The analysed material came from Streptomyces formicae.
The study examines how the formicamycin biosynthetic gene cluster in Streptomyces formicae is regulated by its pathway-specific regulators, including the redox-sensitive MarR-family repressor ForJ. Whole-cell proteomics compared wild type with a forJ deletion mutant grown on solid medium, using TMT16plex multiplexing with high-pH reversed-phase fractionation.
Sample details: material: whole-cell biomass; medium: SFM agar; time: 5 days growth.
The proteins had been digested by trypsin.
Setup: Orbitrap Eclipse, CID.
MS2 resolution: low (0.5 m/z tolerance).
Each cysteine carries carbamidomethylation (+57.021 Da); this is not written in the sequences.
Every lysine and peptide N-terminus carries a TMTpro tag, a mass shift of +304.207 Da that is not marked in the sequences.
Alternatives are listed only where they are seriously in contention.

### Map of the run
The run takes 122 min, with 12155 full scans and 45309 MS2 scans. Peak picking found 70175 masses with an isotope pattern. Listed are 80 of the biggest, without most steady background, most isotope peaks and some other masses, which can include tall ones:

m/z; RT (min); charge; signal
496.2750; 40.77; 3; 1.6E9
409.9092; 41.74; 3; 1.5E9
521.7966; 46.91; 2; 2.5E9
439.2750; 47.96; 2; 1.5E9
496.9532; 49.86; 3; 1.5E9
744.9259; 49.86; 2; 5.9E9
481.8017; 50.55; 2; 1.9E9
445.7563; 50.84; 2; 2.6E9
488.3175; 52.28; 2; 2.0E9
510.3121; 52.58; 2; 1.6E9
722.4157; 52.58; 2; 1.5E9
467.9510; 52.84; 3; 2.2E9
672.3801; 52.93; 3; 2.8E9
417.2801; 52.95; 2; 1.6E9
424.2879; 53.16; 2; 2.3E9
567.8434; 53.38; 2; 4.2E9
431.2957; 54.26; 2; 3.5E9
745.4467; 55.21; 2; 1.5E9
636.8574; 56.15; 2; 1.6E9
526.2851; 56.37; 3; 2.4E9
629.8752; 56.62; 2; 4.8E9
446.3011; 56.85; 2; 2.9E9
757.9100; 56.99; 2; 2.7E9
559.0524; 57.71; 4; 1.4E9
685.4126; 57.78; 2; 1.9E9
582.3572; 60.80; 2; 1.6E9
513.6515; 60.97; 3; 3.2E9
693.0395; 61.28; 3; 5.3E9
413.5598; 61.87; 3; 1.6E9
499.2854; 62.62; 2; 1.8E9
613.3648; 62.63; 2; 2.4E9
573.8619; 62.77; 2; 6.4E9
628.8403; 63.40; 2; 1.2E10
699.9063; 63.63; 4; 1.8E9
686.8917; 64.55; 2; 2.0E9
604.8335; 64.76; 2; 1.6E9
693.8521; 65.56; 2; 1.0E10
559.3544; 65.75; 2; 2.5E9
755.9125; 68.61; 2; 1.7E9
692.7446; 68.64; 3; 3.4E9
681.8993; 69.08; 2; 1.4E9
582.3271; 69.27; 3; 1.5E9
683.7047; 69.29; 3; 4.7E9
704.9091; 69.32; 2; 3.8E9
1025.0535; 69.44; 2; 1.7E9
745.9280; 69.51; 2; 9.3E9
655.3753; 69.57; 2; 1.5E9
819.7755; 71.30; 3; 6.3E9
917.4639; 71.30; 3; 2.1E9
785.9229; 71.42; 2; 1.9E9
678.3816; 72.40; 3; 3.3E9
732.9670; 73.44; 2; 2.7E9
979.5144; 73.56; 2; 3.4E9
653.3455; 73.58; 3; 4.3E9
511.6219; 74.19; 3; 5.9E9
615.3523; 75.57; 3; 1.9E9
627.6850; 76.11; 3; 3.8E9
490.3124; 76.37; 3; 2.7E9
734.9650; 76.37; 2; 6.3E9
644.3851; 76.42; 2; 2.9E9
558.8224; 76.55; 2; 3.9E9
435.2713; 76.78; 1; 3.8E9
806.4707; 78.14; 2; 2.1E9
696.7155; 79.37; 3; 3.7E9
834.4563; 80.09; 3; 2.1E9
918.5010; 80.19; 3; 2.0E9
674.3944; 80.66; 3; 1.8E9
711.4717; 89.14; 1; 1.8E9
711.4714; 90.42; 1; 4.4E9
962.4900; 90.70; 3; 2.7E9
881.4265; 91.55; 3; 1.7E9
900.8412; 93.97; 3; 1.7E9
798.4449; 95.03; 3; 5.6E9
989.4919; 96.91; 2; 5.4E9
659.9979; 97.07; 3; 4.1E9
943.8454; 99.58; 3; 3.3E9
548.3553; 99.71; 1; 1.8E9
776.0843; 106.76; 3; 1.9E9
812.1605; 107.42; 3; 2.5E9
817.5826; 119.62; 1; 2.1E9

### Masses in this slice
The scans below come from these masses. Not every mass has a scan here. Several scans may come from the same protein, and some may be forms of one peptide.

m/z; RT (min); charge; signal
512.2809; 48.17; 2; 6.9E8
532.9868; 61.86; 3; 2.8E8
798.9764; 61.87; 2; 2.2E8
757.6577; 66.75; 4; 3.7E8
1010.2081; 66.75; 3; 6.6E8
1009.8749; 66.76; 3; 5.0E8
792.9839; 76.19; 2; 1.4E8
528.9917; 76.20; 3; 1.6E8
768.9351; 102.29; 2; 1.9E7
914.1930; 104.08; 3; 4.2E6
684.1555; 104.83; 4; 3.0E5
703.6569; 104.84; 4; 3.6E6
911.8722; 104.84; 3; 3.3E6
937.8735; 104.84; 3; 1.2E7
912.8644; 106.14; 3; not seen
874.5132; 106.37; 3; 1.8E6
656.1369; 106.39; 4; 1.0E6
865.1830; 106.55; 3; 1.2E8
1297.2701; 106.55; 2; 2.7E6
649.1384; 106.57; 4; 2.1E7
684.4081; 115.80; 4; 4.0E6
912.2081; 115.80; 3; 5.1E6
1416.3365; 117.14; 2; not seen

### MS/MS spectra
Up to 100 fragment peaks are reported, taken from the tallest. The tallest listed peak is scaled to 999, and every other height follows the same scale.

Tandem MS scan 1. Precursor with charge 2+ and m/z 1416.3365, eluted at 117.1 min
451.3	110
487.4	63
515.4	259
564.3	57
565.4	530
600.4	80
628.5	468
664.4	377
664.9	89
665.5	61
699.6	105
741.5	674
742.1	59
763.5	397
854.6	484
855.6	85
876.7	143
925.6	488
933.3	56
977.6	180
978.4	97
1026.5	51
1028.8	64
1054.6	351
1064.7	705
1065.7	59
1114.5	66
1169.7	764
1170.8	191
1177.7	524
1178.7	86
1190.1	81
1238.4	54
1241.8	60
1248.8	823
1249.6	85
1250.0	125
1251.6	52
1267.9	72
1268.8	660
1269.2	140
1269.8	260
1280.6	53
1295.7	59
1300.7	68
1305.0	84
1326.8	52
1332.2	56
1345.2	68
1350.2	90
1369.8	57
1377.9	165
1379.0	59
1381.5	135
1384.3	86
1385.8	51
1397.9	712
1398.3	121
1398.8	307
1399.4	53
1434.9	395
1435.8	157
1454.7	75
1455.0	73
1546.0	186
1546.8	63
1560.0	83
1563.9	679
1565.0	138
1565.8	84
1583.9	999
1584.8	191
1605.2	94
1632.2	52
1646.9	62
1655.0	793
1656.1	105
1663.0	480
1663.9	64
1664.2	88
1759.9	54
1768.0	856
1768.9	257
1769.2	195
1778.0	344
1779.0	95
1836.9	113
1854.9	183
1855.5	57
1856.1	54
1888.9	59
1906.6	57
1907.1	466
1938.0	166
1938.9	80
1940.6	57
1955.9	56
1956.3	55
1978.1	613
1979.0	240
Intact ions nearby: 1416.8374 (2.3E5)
Ranked matches:
- PLLIIAEDVEGEALSTLVVNK 0.99
Peaks accounted for:
1583.9: b12
1768.0: b14
1248.8: y9
1655.0: b13
1169.7: b8
1397.9: b10
1064.7: y7
1563.9: y12
741.5: b4
1268.8: b9
1978.1: y16
565.4: y2
1177.7: y8
925.6: b6
854.6: b5
1663.0: y13
628.5: b3
1907.1: y15
763.5: y4
1434.9: y11
664.4: y3
1054.6: b7
1778.0: y14
515.4: b2
1768.9: b14+i
1979.0: y16+i
1584.8: b12+i
1170.8: b8+i
1546.0: y12-H2O
1854.9: b15
977.6: y6
1938.0: b16-H2O
1377.9: y10
1435.8: y11+i
876.7: y5
1565.0: y12+i
451.3: y1
1656.1: b13+i
1779.0: y14+i
1178.7: y8+i
855.6: b5+i
1938.9: b16-H2O+i
600.4: a3
1455.0: b11
1663.9: y13+i
487.4: a2
1065.7: y7+i
1379.0: y10+i
1369.8: a10
1956.3: b16

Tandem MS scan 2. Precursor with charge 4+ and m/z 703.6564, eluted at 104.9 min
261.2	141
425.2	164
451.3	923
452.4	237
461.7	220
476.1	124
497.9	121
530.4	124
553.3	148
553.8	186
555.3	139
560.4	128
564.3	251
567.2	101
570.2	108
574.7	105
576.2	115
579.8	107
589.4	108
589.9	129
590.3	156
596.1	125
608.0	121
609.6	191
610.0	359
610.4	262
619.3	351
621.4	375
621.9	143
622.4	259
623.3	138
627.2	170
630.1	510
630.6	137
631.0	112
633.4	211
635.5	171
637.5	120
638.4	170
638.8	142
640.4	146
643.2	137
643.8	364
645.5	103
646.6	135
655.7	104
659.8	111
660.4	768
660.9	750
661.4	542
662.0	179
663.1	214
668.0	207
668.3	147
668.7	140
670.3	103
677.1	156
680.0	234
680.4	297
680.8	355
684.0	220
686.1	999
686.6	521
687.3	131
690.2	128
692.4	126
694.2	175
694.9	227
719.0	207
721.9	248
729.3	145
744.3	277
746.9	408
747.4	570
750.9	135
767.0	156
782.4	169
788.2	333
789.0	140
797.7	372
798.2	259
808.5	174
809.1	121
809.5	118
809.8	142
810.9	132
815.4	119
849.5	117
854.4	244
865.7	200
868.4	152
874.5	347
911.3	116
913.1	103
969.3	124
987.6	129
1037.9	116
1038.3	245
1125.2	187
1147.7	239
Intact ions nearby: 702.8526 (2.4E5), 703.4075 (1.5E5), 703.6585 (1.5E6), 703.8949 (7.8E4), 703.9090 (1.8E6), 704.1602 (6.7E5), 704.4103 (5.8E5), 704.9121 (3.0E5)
Ranked matches:
- AM(+15.99)LGDIAILTGGTVISEEVGLK 0.90
Peaks accounted for:
451.3: y1
747.4: y12²⁺
621.4: y3
797.7: y13²⁺
874.5: b15²⁺
564.3: y2
452.4: y1+i
849.5: y5

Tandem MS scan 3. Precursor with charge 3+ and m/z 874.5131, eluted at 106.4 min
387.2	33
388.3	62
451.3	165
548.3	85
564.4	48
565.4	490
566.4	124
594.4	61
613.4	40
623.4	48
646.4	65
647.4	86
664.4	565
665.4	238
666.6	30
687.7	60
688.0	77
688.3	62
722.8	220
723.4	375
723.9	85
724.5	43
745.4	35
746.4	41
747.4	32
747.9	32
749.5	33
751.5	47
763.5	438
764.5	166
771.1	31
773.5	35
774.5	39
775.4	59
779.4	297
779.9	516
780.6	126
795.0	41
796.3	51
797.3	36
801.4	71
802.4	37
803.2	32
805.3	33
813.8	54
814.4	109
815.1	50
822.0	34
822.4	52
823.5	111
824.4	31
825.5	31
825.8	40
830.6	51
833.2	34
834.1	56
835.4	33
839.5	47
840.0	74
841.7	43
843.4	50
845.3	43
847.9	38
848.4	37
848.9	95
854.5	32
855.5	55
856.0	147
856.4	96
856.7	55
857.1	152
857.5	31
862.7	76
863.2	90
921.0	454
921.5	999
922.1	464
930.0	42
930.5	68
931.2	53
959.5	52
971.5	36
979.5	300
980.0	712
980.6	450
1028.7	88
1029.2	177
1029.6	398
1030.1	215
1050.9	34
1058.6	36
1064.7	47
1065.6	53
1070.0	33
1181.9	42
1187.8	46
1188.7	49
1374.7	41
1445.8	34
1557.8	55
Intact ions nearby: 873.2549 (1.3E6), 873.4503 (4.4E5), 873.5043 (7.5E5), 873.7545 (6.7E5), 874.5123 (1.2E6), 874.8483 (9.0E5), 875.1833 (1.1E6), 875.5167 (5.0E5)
Compared with scan 1, the neutral mass is about 210.14 Da lighter. Shared peaks include scan 1's y1, y2, y3, y4 and y7. Moved by the same mass: scan 1's b9 to 1058.6 (b7 here), b10 to 1187.8 (b8 here), b14 to 1557.8 (b12 here).
Ranked matches:
- LIIAEDVEGEALSTLVVNK 0.90
Peaks accounted for:
980.0: b16²⁺
664.4: y3
779.9: b12²⁺
565.4: y2
921.0: b15-H2O²⁺
980.6: y16-H2O²⁺
763.5: y4
665.4: y3+i
722.8: b11²⁺
1029.2: b17²⁺
764.5: y4+i
451.3: y1
566.4: y2+i
814.4: b13-H2O²⁺ or b13-NH3²⁺
647.4: y3-NH3
548.3: y2-NH3
1557.8: b12
1064.7: y7
1187.8: b8
1058.6: b7

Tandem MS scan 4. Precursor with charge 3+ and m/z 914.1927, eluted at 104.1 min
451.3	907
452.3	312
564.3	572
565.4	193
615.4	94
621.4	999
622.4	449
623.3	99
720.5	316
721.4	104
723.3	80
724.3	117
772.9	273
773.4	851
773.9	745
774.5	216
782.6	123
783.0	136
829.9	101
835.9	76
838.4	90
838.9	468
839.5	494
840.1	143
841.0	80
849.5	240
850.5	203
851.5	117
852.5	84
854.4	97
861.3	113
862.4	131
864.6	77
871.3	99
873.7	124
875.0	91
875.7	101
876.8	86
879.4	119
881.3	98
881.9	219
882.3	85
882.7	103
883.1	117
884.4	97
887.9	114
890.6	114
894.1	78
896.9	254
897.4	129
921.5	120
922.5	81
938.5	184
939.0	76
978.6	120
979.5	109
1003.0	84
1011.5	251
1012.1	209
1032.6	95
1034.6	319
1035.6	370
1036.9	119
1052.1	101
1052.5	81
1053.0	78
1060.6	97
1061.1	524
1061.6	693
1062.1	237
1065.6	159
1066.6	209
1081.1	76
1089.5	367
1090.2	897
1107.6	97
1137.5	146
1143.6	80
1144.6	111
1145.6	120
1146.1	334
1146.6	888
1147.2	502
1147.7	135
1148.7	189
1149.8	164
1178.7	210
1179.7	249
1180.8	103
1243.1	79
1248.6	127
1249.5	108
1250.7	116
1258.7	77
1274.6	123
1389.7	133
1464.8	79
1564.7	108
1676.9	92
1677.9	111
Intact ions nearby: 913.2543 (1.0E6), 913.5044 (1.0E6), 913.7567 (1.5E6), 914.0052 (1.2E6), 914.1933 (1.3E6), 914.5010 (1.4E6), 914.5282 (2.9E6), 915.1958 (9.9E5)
Relative to scan 2, the neutral mass is about 71.04 Da lighter. Recurring here: that scan's y1, y2, y3 and y5. Moved by the same mass, divided by the ion's charge: scan 2's b15²⁺ to 838.9 (b14²⁺ here).
Ranked matches:
- M(+15.99)LGDIAILTGGTVISEEVGLK 0.99
Peaks accounted for:
621.4: y3
451.3: y1
564.3: y2
838.9: b14²⁺
1089.5: b19²⁺
1146.1: b20²⁺
1034.6: b7
720.5: y4
849.5: y5
1178.7: y8
1065.6: y7
978.6: y6
921.5: b6
721.4: y4+i
1060.6: b18²⁺ or y18²⁺
922.5: b6+i
723.3: b12-H2O²⁺

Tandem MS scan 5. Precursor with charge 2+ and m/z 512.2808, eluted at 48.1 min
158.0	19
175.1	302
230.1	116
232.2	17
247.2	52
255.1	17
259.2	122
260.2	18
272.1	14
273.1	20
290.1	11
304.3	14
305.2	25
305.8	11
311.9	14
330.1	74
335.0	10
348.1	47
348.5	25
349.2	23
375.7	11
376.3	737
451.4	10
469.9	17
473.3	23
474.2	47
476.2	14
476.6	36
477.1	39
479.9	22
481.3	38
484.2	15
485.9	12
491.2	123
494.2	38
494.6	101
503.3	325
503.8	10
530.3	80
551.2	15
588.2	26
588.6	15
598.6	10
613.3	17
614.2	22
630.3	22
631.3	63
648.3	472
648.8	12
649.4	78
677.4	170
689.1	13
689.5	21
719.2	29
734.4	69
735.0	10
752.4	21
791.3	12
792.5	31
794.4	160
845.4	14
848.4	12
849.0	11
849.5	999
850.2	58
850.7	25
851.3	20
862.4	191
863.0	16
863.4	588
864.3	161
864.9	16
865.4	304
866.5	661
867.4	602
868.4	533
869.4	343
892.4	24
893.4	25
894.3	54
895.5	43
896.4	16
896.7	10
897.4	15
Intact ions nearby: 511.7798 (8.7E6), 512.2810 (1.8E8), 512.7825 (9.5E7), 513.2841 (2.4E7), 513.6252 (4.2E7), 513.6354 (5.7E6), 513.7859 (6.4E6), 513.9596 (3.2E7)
Ranked matches:
- APGFGDR 0.99
Peaks accounted for:
849.5: b6
376.3: b1
648.3: y6
503.3: p-H2O²⁺
175.1: y1
677.4: b4
530.3: b3
330.1: y3-NH3
734.4: b5
631.3: y6-NH3
477.1: y4-NH3
494.2: y4
473.3: b2
630.3: y6-H2O

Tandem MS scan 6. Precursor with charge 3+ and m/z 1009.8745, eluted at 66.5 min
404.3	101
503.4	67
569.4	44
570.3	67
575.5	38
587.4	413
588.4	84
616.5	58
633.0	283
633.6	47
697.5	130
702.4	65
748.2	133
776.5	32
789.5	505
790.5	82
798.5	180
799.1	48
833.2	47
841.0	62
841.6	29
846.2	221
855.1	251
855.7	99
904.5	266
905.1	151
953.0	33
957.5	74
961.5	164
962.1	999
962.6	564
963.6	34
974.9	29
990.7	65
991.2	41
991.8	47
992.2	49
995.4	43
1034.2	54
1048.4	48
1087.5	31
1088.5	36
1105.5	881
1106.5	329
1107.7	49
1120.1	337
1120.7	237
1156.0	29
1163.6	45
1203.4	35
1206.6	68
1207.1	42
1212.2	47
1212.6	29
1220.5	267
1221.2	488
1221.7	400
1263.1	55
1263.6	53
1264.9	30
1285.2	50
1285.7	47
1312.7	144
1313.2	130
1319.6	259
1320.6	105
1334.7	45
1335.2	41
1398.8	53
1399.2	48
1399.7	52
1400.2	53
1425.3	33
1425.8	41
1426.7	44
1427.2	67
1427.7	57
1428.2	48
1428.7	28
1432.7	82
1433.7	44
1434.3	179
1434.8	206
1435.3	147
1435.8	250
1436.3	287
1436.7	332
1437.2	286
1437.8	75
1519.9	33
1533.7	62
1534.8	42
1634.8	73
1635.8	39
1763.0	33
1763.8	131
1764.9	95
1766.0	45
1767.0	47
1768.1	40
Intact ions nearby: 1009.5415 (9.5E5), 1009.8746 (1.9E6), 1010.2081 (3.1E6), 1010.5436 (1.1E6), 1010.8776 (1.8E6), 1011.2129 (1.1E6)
Ranked matches:
- VVITKDETTIVDGSGDSDQVQGR 0.99
Peaks accounted for:
962.1: b12²⁺
1105.5: y11
789.5: y7
1221.2: b18²⁺
587.4: y5
1120.1: b16²⁺
1106.5: y11+i
633.0: b6²⁺
1220.5: y12
904.5: b11²⁺ or y8
1319.6: y13
855.1: b10²⁺
798.5: b9²⁺
961.5: y9
1312.7: y22²⁺
748.2: b8²⁺
1763.8: y17
697.5: b7²⁺
1320.6: y13+i
404.3: b1
1764.9: y17+i
588.4: y5+i
790.5: y7+i
1432.7: y14
1634.8: y16
1206.6: y20²⁺
503.4: b2
570.3: y5-NH3
1427.2: b22²⁺
702.4: y6
990.7: b13²⁺
1533.7: y15
616.5: b3
1263.1: y21²⁺
1034.2: b14²⁺
1398.8: b21²⁺
1285.2: b19²⁺
1048.4: y10
1163.6: b17²⁺
1334.7: b20²⁺
569.4: y5-H2O
1433.7: y14+i
1534.8: y15+i
1635.8: y16+i
575.5: b5²⁺
1087.5: y11-H2O
1156.0: y19²⁺

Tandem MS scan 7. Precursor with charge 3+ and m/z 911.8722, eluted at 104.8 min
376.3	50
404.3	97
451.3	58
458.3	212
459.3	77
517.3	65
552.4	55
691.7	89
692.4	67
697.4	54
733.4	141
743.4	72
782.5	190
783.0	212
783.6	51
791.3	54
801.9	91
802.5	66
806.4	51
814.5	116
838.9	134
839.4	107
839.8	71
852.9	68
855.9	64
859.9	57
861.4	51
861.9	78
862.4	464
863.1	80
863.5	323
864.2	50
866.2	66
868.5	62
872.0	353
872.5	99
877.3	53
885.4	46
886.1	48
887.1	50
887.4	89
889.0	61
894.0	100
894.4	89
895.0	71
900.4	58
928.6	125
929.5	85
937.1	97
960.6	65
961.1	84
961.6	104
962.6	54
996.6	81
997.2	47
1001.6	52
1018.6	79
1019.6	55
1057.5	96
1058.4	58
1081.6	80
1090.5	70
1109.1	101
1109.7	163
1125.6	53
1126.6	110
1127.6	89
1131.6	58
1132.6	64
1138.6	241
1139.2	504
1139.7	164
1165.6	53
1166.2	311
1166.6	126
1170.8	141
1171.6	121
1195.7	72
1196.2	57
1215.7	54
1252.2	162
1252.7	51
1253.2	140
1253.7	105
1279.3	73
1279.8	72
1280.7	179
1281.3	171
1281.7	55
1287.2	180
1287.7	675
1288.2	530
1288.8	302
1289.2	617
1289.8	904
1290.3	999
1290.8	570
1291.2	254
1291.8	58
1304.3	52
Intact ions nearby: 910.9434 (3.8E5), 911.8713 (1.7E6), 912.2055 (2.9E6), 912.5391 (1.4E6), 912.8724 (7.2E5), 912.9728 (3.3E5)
Ranked matches:
- VISEEVGLKLENAGLDLLGR 0.99
Peaks accounted for:
862.4: b5
1166.2: y19²⁺
1138.6: b16²⁺
458.3: y4
782.5: b9²⁺
1280.7: b19²⁺
733.4: b4
1170.8: y11
838.9: b10²⁺
928.6: y9
1171.6: y11+i
814.5: y8
961.6: b6
1109.1: y18²⁺
404.3: b1
1057.5: y10
801.9: y12²⁺
887.4: y14²⁺
929.5: y9+i
1081.6: b15²⁺
1018.6: b7
459.3: y4+i
743.4: y7
960.6: b12²⁺
517.3: b2
1058.4: y10+i
1131.6: b8
1019.6: b7+i
962.6: b6+i
376.3: a1

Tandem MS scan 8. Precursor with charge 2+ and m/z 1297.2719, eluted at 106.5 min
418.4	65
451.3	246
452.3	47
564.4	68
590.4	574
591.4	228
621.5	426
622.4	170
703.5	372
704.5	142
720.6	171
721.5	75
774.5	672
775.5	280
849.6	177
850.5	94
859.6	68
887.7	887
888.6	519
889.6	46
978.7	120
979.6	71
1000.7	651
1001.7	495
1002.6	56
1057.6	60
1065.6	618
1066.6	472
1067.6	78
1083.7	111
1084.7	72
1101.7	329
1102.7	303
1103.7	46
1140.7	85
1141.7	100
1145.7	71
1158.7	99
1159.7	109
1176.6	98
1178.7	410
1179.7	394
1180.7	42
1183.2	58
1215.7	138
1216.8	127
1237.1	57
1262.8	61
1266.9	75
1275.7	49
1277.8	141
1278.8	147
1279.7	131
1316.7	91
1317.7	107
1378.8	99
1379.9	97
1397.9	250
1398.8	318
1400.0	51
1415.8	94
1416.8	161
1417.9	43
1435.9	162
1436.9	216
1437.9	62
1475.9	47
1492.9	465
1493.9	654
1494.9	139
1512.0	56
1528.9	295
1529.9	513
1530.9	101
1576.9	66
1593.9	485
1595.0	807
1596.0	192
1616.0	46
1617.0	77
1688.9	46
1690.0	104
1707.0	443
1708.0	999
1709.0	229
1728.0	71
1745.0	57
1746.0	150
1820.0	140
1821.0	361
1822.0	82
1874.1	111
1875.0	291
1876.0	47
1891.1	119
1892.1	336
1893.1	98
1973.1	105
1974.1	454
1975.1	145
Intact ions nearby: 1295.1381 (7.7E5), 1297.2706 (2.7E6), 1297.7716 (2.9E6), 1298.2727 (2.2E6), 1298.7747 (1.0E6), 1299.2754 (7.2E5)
Compared with scan 4, the neutral mass is about 147.03 Da lighter. Recurring here: that scan's y1, y2, y3, y4, y5, y6, y7 and y8. Moved by the same mass: scan 4's b6 to 774.5 (b5 here), b7 to 887.7 (b6 here).
Ranked matches:
- LGDIAILTGGTVISEEVGLK 0.99
Peaks accounted for:
887.7: b6
774.5: b5
1000.7: b7
1065.6: y7
590.4: b3
888.6: b6+i
1001.7: b7+i
1593.9: y13
1066.6: y7+i
1492.9: y12
1707.0: y14
621.5: y3
1178.7: y8
703.5: b4
1101.7: b8
1528.9: b13
775.5: b5+i
1397.9: b12-H2O
451.3: y1
591.4: b3+i
849.6: y5
720.6: y4
622.4: y3+i
1435.9: y11
704.5: b4+i
1277.8: y9
1820.0: y15
1215.7: b10
1216.8: b10+i
978.7: y6
1891.1: y16
1083.7: b8-H2O
1874.1: b16
1973.1: b17
1690.0: y14-NH3
1141.7: b9-NH3
1378.8: y10
1158.7: b9
1379.9: y10+i
1415.8: b12
850.5: y5+i
1316.7: b11
1140.7: b9-H2O
721.5: y4+i
979.6: y6+i
1728.0: b15-NH3
564.4: y2
859.6: a6
1576.9: y13-NH3
418.4: b1
1745.0: b15
1512.0: b13-NH3
1475.9: y12-NH3
452.3: y1+i
1688.9: y14-H2O
1616.0: b14

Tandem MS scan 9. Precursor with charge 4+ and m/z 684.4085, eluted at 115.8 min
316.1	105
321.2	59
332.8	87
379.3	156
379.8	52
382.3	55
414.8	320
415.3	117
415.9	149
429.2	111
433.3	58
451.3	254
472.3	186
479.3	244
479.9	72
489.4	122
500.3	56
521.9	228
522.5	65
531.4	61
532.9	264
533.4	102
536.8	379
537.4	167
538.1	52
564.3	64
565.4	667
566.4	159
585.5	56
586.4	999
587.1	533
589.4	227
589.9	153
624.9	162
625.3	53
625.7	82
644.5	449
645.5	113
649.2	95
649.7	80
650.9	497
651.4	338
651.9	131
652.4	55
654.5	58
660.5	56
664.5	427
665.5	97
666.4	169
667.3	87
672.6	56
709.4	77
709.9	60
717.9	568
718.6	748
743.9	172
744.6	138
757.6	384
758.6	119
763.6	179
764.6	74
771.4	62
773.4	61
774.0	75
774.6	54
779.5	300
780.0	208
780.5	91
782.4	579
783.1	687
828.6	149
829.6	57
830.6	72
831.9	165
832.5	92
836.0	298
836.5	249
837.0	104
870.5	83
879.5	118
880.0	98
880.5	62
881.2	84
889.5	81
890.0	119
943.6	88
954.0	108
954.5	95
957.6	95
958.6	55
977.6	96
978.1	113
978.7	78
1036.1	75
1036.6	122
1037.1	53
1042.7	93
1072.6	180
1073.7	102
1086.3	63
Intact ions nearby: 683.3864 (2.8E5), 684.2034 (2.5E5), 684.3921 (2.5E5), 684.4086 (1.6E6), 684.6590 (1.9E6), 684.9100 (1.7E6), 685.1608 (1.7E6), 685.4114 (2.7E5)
Against scan 1, the neutral mass is about 97.05 Da lighter. The peaks in common include that scan's y1, y2, y3 and y4. Shifted by that mass: that scan's b3 to 531.4 (b2 here), b4 to 644.5 (b3 here), b5 to 757.6 (b4 here), b6 to 828.6 (b5 here), b7 to 957.6 (b6 here).
Ranked matches:
- LLIIAEDVEGEALSTLVVNK 0.99
Peaks accounted for:
565.4: y2
782.4: y12²⁺
717.9: y11²⁺
644.5: b3
664.5: y3
757.6: b4
779.5: b12²⁺
836.0: b13²⁺
532.9: y7²⁺
451.3: y1
589.4: y8²⁺
1072.6: b7
763.6: y4
743.9: b11²⁺
831.9: y13²⁺
566.4: y2+i
828.6: b5
489.4: y6²⁺
758.6: b4+i
879.5: b14²⁺
645.5: b3+i
954.0: y15²⁺
1073.7: b7+i
665.5: y3+i
977.6: y6 or b16-H2O²⁺
957.6: b6
332.8: y3²⁺
889.5: y14²⁺
764.6: y4+i
531.4: b2
829.6: b5+i
958.6: b6+i
382.3: y4²⁺

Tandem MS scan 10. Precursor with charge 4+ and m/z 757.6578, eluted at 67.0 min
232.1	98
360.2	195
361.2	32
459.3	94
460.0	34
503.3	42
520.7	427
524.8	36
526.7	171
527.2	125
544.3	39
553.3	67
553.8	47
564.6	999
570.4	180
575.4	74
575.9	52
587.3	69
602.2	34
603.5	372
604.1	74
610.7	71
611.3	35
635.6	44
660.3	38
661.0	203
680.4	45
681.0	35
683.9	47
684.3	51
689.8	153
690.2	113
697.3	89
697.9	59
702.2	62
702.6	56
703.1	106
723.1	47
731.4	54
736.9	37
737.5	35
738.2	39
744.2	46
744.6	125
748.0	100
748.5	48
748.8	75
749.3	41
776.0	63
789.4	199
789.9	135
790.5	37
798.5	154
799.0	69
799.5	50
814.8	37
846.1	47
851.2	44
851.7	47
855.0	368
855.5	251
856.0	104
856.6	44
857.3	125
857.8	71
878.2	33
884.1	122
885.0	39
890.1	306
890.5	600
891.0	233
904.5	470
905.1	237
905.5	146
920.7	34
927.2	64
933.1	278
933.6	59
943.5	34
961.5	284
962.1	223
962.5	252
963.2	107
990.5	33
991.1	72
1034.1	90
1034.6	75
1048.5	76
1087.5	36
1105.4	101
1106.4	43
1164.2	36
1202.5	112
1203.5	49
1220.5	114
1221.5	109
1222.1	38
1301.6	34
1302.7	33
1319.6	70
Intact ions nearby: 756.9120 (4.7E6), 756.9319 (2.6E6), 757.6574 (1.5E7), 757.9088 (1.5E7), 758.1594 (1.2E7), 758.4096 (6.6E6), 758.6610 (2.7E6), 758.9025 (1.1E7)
Same neutral mass as scan 6, at another charge and at about the same time. The peaks in common include that scan's y5, y6, y7, y9, y10, y11, y12 and y13.
Ranked matches:
- VVITKDETTIVDGSGDSDQVQGR 0.99
Peaks accounted for:
904.5: y8
855.0: b10²⁺
961.5: y9
962.1: b12²⁺
789.4: y7
360.2: y3
798.5: b9²⁺
1220.5: y12
1202.5: y12-H2O
1221.5: y12+i
1105.4: y11
748.0: b8²⁺
232.1: y2
459.3: y4
1034.1: b14²⁺
697.3: b7²⁺
1048.5: y10
1319.6: y13
587.3: y5
553.3: y11²⁺
702.2: y6
684.3: y6-H2O
1203.5: y12-H2O+i
1106.4: y11+i
503.3: b2
660.3: y13²⁺
943.5: y9-H2O
361.2: y3+i

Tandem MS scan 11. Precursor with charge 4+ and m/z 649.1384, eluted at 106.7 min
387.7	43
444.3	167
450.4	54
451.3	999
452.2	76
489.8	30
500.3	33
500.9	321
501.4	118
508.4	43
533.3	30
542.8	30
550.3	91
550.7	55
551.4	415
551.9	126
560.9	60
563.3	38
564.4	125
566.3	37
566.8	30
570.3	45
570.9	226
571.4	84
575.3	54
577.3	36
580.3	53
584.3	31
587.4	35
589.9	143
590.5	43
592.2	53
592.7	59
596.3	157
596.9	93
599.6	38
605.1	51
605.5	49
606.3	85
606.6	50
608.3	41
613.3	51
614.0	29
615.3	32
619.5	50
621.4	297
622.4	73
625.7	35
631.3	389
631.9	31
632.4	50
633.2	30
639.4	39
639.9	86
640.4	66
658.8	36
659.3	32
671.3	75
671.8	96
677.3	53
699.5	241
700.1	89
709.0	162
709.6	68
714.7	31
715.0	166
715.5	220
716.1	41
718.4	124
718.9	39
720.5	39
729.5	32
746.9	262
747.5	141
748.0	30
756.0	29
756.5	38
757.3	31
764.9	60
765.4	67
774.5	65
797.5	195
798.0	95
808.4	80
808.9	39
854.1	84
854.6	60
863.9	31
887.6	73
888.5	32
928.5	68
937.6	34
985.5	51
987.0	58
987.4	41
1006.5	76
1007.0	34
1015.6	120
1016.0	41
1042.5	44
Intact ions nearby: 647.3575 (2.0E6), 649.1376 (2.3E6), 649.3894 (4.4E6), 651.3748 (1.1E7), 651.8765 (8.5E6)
Same neutral mass as scan 8, at another charge and at about the same time. Recurring here: that scan's b5, b6, y1, y2, y3 and y4.
Ranked matches:
- LGDIAILTGGTVISEEVGLK 0.99
Peaks accounted for:
451.3: y1
551.4: b8²⁺
500.9: b7²⁺
621.4: y3
746.9: y12²⁺
699.5: b12-H2O²⁺
797.5: y13²⁺
589.9: y8²⁺
564.4: y2
718.4: y11²⁺
1015.6: b18²⁺
854.1: y14²⁺
452.2: y1+i
622.4: y3+i
887.6: b6
774.5: b5
720.5: y4
888.5: b6+i

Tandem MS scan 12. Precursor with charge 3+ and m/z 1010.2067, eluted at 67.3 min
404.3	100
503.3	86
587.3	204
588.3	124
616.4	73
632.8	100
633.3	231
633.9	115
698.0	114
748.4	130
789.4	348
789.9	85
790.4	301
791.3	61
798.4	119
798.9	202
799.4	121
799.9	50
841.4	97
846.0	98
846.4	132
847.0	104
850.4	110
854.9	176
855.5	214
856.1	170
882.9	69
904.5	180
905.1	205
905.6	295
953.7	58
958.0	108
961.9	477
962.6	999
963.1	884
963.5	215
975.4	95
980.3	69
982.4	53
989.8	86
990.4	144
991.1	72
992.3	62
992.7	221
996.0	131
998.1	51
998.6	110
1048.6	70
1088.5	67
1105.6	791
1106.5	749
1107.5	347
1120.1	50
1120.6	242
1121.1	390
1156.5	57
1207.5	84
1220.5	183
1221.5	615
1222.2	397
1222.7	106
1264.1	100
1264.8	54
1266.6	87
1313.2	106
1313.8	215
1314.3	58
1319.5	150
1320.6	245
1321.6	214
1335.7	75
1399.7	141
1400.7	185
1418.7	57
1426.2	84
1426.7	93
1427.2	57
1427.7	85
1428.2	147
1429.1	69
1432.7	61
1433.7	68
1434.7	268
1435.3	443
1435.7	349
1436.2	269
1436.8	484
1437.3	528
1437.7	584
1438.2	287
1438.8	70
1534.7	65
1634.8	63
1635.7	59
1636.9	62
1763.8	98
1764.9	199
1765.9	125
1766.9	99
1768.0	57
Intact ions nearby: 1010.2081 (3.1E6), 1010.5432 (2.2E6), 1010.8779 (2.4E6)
Ranked matches: none found

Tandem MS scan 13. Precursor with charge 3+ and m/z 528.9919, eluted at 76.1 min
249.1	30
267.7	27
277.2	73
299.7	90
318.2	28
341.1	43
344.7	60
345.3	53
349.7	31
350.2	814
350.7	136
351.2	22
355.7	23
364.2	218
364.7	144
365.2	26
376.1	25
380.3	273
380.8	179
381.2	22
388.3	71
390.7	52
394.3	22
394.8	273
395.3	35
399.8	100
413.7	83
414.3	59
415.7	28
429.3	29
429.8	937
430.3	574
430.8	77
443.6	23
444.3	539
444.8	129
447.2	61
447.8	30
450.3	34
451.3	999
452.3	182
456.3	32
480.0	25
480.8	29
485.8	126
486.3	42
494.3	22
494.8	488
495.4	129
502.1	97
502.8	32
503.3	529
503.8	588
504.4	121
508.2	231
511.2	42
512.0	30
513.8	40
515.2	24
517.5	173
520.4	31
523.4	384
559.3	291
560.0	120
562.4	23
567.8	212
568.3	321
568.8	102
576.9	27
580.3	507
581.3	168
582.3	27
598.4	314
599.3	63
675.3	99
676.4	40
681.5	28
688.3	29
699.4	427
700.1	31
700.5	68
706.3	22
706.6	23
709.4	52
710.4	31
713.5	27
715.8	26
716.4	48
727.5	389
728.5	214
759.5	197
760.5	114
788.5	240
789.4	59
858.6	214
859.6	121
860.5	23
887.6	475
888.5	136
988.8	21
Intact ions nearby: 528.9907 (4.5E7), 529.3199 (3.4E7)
Ranked matches:
- IQAAAVFEK 0.99
Peaks accounted for:
451.3: y1
429.8: b6²⁺
503.3: b7²⁺
580.3: y2
727.5: y3
523.4: p-H2O³⁺
568.3: b8²⁺
380.3: b5²⁺
364.2: y3²⁺
728.5: y3+i
858.6: b6
759.5: b5
452.3: y1+i
581.3: y2+i
859.6: b6+i
760.5: b5+i
413.7: y4²⁺
709.4: y3-H2O
520.4: y7²⁺
562.4: y2-H2O

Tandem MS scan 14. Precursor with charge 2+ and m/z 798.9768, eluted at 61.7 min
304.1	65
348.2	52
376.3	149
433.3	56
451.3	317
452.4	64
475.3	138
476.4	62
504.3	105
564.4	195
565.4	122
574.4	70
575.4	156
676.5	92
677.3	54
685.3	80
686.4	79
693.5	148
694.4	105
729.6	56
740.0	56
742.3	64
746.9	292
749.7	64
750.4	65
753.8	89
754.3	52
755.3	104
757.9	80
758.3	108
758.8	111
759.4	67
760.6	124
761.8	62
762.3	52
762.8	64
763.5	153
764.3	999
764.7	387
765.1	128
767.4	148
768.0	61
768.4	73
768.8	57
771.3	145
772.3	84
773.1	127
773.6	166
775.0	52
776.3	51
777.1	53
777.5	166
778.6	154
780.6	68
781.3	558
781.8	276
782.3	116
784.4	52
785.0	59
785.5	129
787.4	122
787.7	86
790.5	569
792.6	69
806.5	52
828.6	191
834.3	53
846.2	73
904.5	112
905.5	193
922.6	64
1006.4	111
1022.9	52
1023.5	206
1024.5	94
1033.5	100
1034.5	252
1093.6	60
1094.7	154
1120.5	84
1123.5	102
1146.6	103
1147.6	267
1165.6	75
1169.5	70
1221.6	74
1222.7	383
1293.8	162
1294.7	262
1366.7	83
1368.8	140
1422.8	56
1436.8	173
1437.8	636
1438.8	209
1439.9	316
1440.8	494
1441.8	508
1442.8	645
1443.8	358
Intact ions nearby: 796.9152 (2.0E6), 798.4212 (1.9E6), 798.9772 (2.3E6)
Ranked matches:
- AGAATEVELK 0.90
Peaks accounted for:
451.3: y1
1147.6: y8-NH3
564.4: y2
575.4: b4
376.3: b1
693.5: y3
787.4: b6-H2O
904.5: b7
504.3: b3
1146.6: b9
1033.5: b8
676.5: b5 or y3-NH3
1221.6: y9
792.6: y4
452.4: y1+i
1093.6: y7
348.2: a1

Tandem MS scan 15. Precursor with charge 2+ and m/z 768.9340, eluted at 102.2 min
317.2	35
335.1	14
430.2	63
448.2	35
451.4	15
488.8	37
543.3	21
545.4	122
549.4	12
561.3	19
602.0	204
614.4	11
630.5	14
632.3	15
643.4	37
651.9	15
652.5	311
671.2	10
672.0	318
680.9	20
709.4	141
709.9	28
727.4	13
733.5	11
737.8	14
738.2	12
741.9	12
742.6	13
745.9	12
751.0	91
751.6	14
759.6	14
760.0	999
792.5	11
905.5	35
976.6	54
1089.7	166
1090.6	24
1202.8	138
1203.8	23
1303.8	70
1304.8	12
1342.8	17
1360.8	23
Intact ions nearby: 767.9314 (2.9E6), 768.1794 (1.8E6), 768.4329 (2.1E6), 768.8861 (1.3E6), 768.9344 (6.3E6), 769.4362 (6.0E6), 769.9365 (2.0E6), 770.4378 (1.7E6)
Ranked matches:
- AMLGDIAILTGGT 0.99
Peaks accounted for:
760.0: p-H2O²⁺
1089.7: b8
1202.8: b9
1303.8: b10
430.2: y5-H2O
976.6: b7
317.2: y4-H2O
905.5: b6
448.2: y5
1090.6: b8+i
1360.8: b11
1203.8: b9+i
543.3: y6-H2O
1342.8: b11-H2O
335.1: y4
1304.8: b10+i

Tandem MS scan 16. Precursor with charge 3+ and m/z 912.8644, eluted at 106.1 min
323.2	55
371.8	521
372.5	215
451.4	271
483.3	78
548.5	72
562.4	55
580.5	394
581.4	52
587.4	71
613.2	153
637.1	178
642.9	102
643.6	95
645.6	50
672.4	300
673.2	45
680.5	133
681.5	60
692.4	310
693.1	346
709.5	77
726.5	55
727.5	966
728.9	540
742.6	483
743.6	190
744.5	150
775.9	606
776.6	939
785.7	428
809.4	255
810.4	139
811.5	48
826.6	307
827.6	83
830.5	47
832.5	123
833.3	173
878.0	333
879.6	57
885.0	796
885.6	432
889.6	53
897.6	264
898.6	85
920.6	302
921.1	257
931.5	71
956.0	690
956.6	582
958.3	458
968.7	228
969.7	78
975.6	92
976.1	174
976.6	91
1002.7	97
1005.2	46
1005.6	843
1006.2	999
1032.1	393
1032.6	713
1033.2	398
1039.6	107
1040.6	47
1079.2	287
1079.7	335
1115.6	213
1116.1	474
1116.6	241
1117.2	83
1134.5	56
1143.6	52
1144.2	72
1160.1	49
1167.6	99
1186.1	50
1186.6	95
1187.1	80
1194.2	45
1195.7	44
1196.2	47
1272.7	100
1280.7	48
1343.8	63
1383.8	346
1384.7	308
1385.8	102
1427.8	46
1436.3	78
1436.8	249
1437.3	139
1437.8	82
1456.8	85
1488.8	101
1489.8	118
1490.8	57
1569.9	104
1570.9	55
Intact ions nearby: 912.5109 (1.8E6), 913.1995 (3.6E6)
Relative to scan 13, the neutral mass is about 1151.62 Da heavier. The peaks in common include scan 13's y1, y2 and y3. Moved by the same mass, divided by the ion's charge: that scan's b5²⁺ to 956.0 (b18²⁺ here), b6²⁺ to 1005.6 (b19²⁺ here), b7²⁺ to 1079.2 (b20²⁺ here), b8²⁺ to 1143.6 (b21²⁺ here).
Ranked matches:
- VEEGIVAGGGVALIQAAAVFEK 0.90
Peaks accounted for:
727.5: y3
776.6: b14-H2O²⁺
1005.6: b19²⁺
885.0: b16²⁺
956.0: b18²⁺
728.9: b13²⁺
785.7: b14²⁺
580.5: y2
826.6: y4
920.6: b17²⁺
672.4: b12²⁺
1079.2: b20²⁺
451.4: y1
897.6: y5
809.4: y4-NH3
1116.6: b9
968.7: y6
637.1: b11²⁺
810.4: y4-NH3+i
832.5: b5
1039.6: y7
1569.9: b14
1272.7: b11
1167.6: y8
1002.7: b7
898.6: y5+i
1456.8: b13
827.6: y4+i
969.7: y6+i
709.5: y3-H2O
931.5: b6
1343.8: b12
879.6: y5-H2O
1570.9: b14+i
562.4: y2-H2O
1143.6: b21²⁺
581.4: y2+i
1280.7: y9
1040.6: y7+i
830.5: y14-H2O²⁺

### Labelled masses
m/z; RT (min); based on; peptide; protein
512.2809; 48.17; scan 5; APGFGDR; groEL
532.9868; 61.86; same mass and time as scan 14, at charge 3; AGAATEVELK; groEL
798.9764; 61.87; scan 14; AGAATEVELK; groEL
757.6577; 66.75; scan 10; VVITKDETTIVDGSGDSDQVQGR; groEL
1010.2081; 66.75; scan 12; unlabelled; -
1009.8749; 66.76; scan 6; VVITKDETTIVDGSGDSDQVQGR; groEL
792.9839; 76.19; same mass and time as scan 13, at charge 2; IQAAAVFEK; groEL
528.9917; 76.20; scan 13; IQAAAVFEK; groEL
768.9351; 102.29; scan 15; AMLGDIAILTGGT; groEL
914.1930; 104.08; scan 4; M(+15.99)LGDIAILTGGTVISEEVGLK; groEL
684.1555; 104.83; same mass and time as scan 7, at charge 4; VISEEVGLKLENAGLDLLGR; groEL
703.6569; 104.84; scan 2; AM(+15.99)LGDIAILTGGTVISEEVGLK; groEL
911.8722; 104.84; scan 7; VISEEVGLKLENAGLDLLGR; groEL
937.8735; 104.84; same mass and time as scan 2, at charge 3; AM(+15.99)LGDIAILTGGTVISEEVGLK; groEL
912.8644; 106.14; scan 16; VEEGIVAGGGVALIQAAAVFEK; groEL
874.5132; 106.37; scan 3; LIIAEDVEGEALSTLVVNK; groEL
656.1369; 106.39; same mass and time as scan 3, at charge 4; LIIAEDVEGEALSTLVVNK; groEL
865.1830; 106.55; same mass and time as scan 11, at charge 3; LGDIAILTGGTVISEEVGLK; groEL
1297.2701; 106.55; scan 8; LGDIAILTGGTVISEEVGLK; groEL
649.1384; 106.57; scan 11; LGDIAILTGGTVISEEVGLK; groEL
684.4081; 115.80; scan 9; LLIIAEDVEGEALSTLVVNK; groEL
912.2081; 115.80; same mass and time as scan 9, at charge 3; LLIIAEDVEGEALSTLVVNK; groEL
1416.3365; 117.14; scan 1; PLLIIAEDVEGEALSTLVVNK; groEL

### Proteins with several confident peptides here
- Scans 1, 2, 3, 4, 5, 6, 7, 8, 9, 10, 11, 13, 14, 15 and 16: 13 peptides of Chaperonin GroEL (groEL, A0A291QB28). These scans cover residues 244-264, 276-282, 285-317, 321-343, 379-388 and 405-426 of its 541 residues.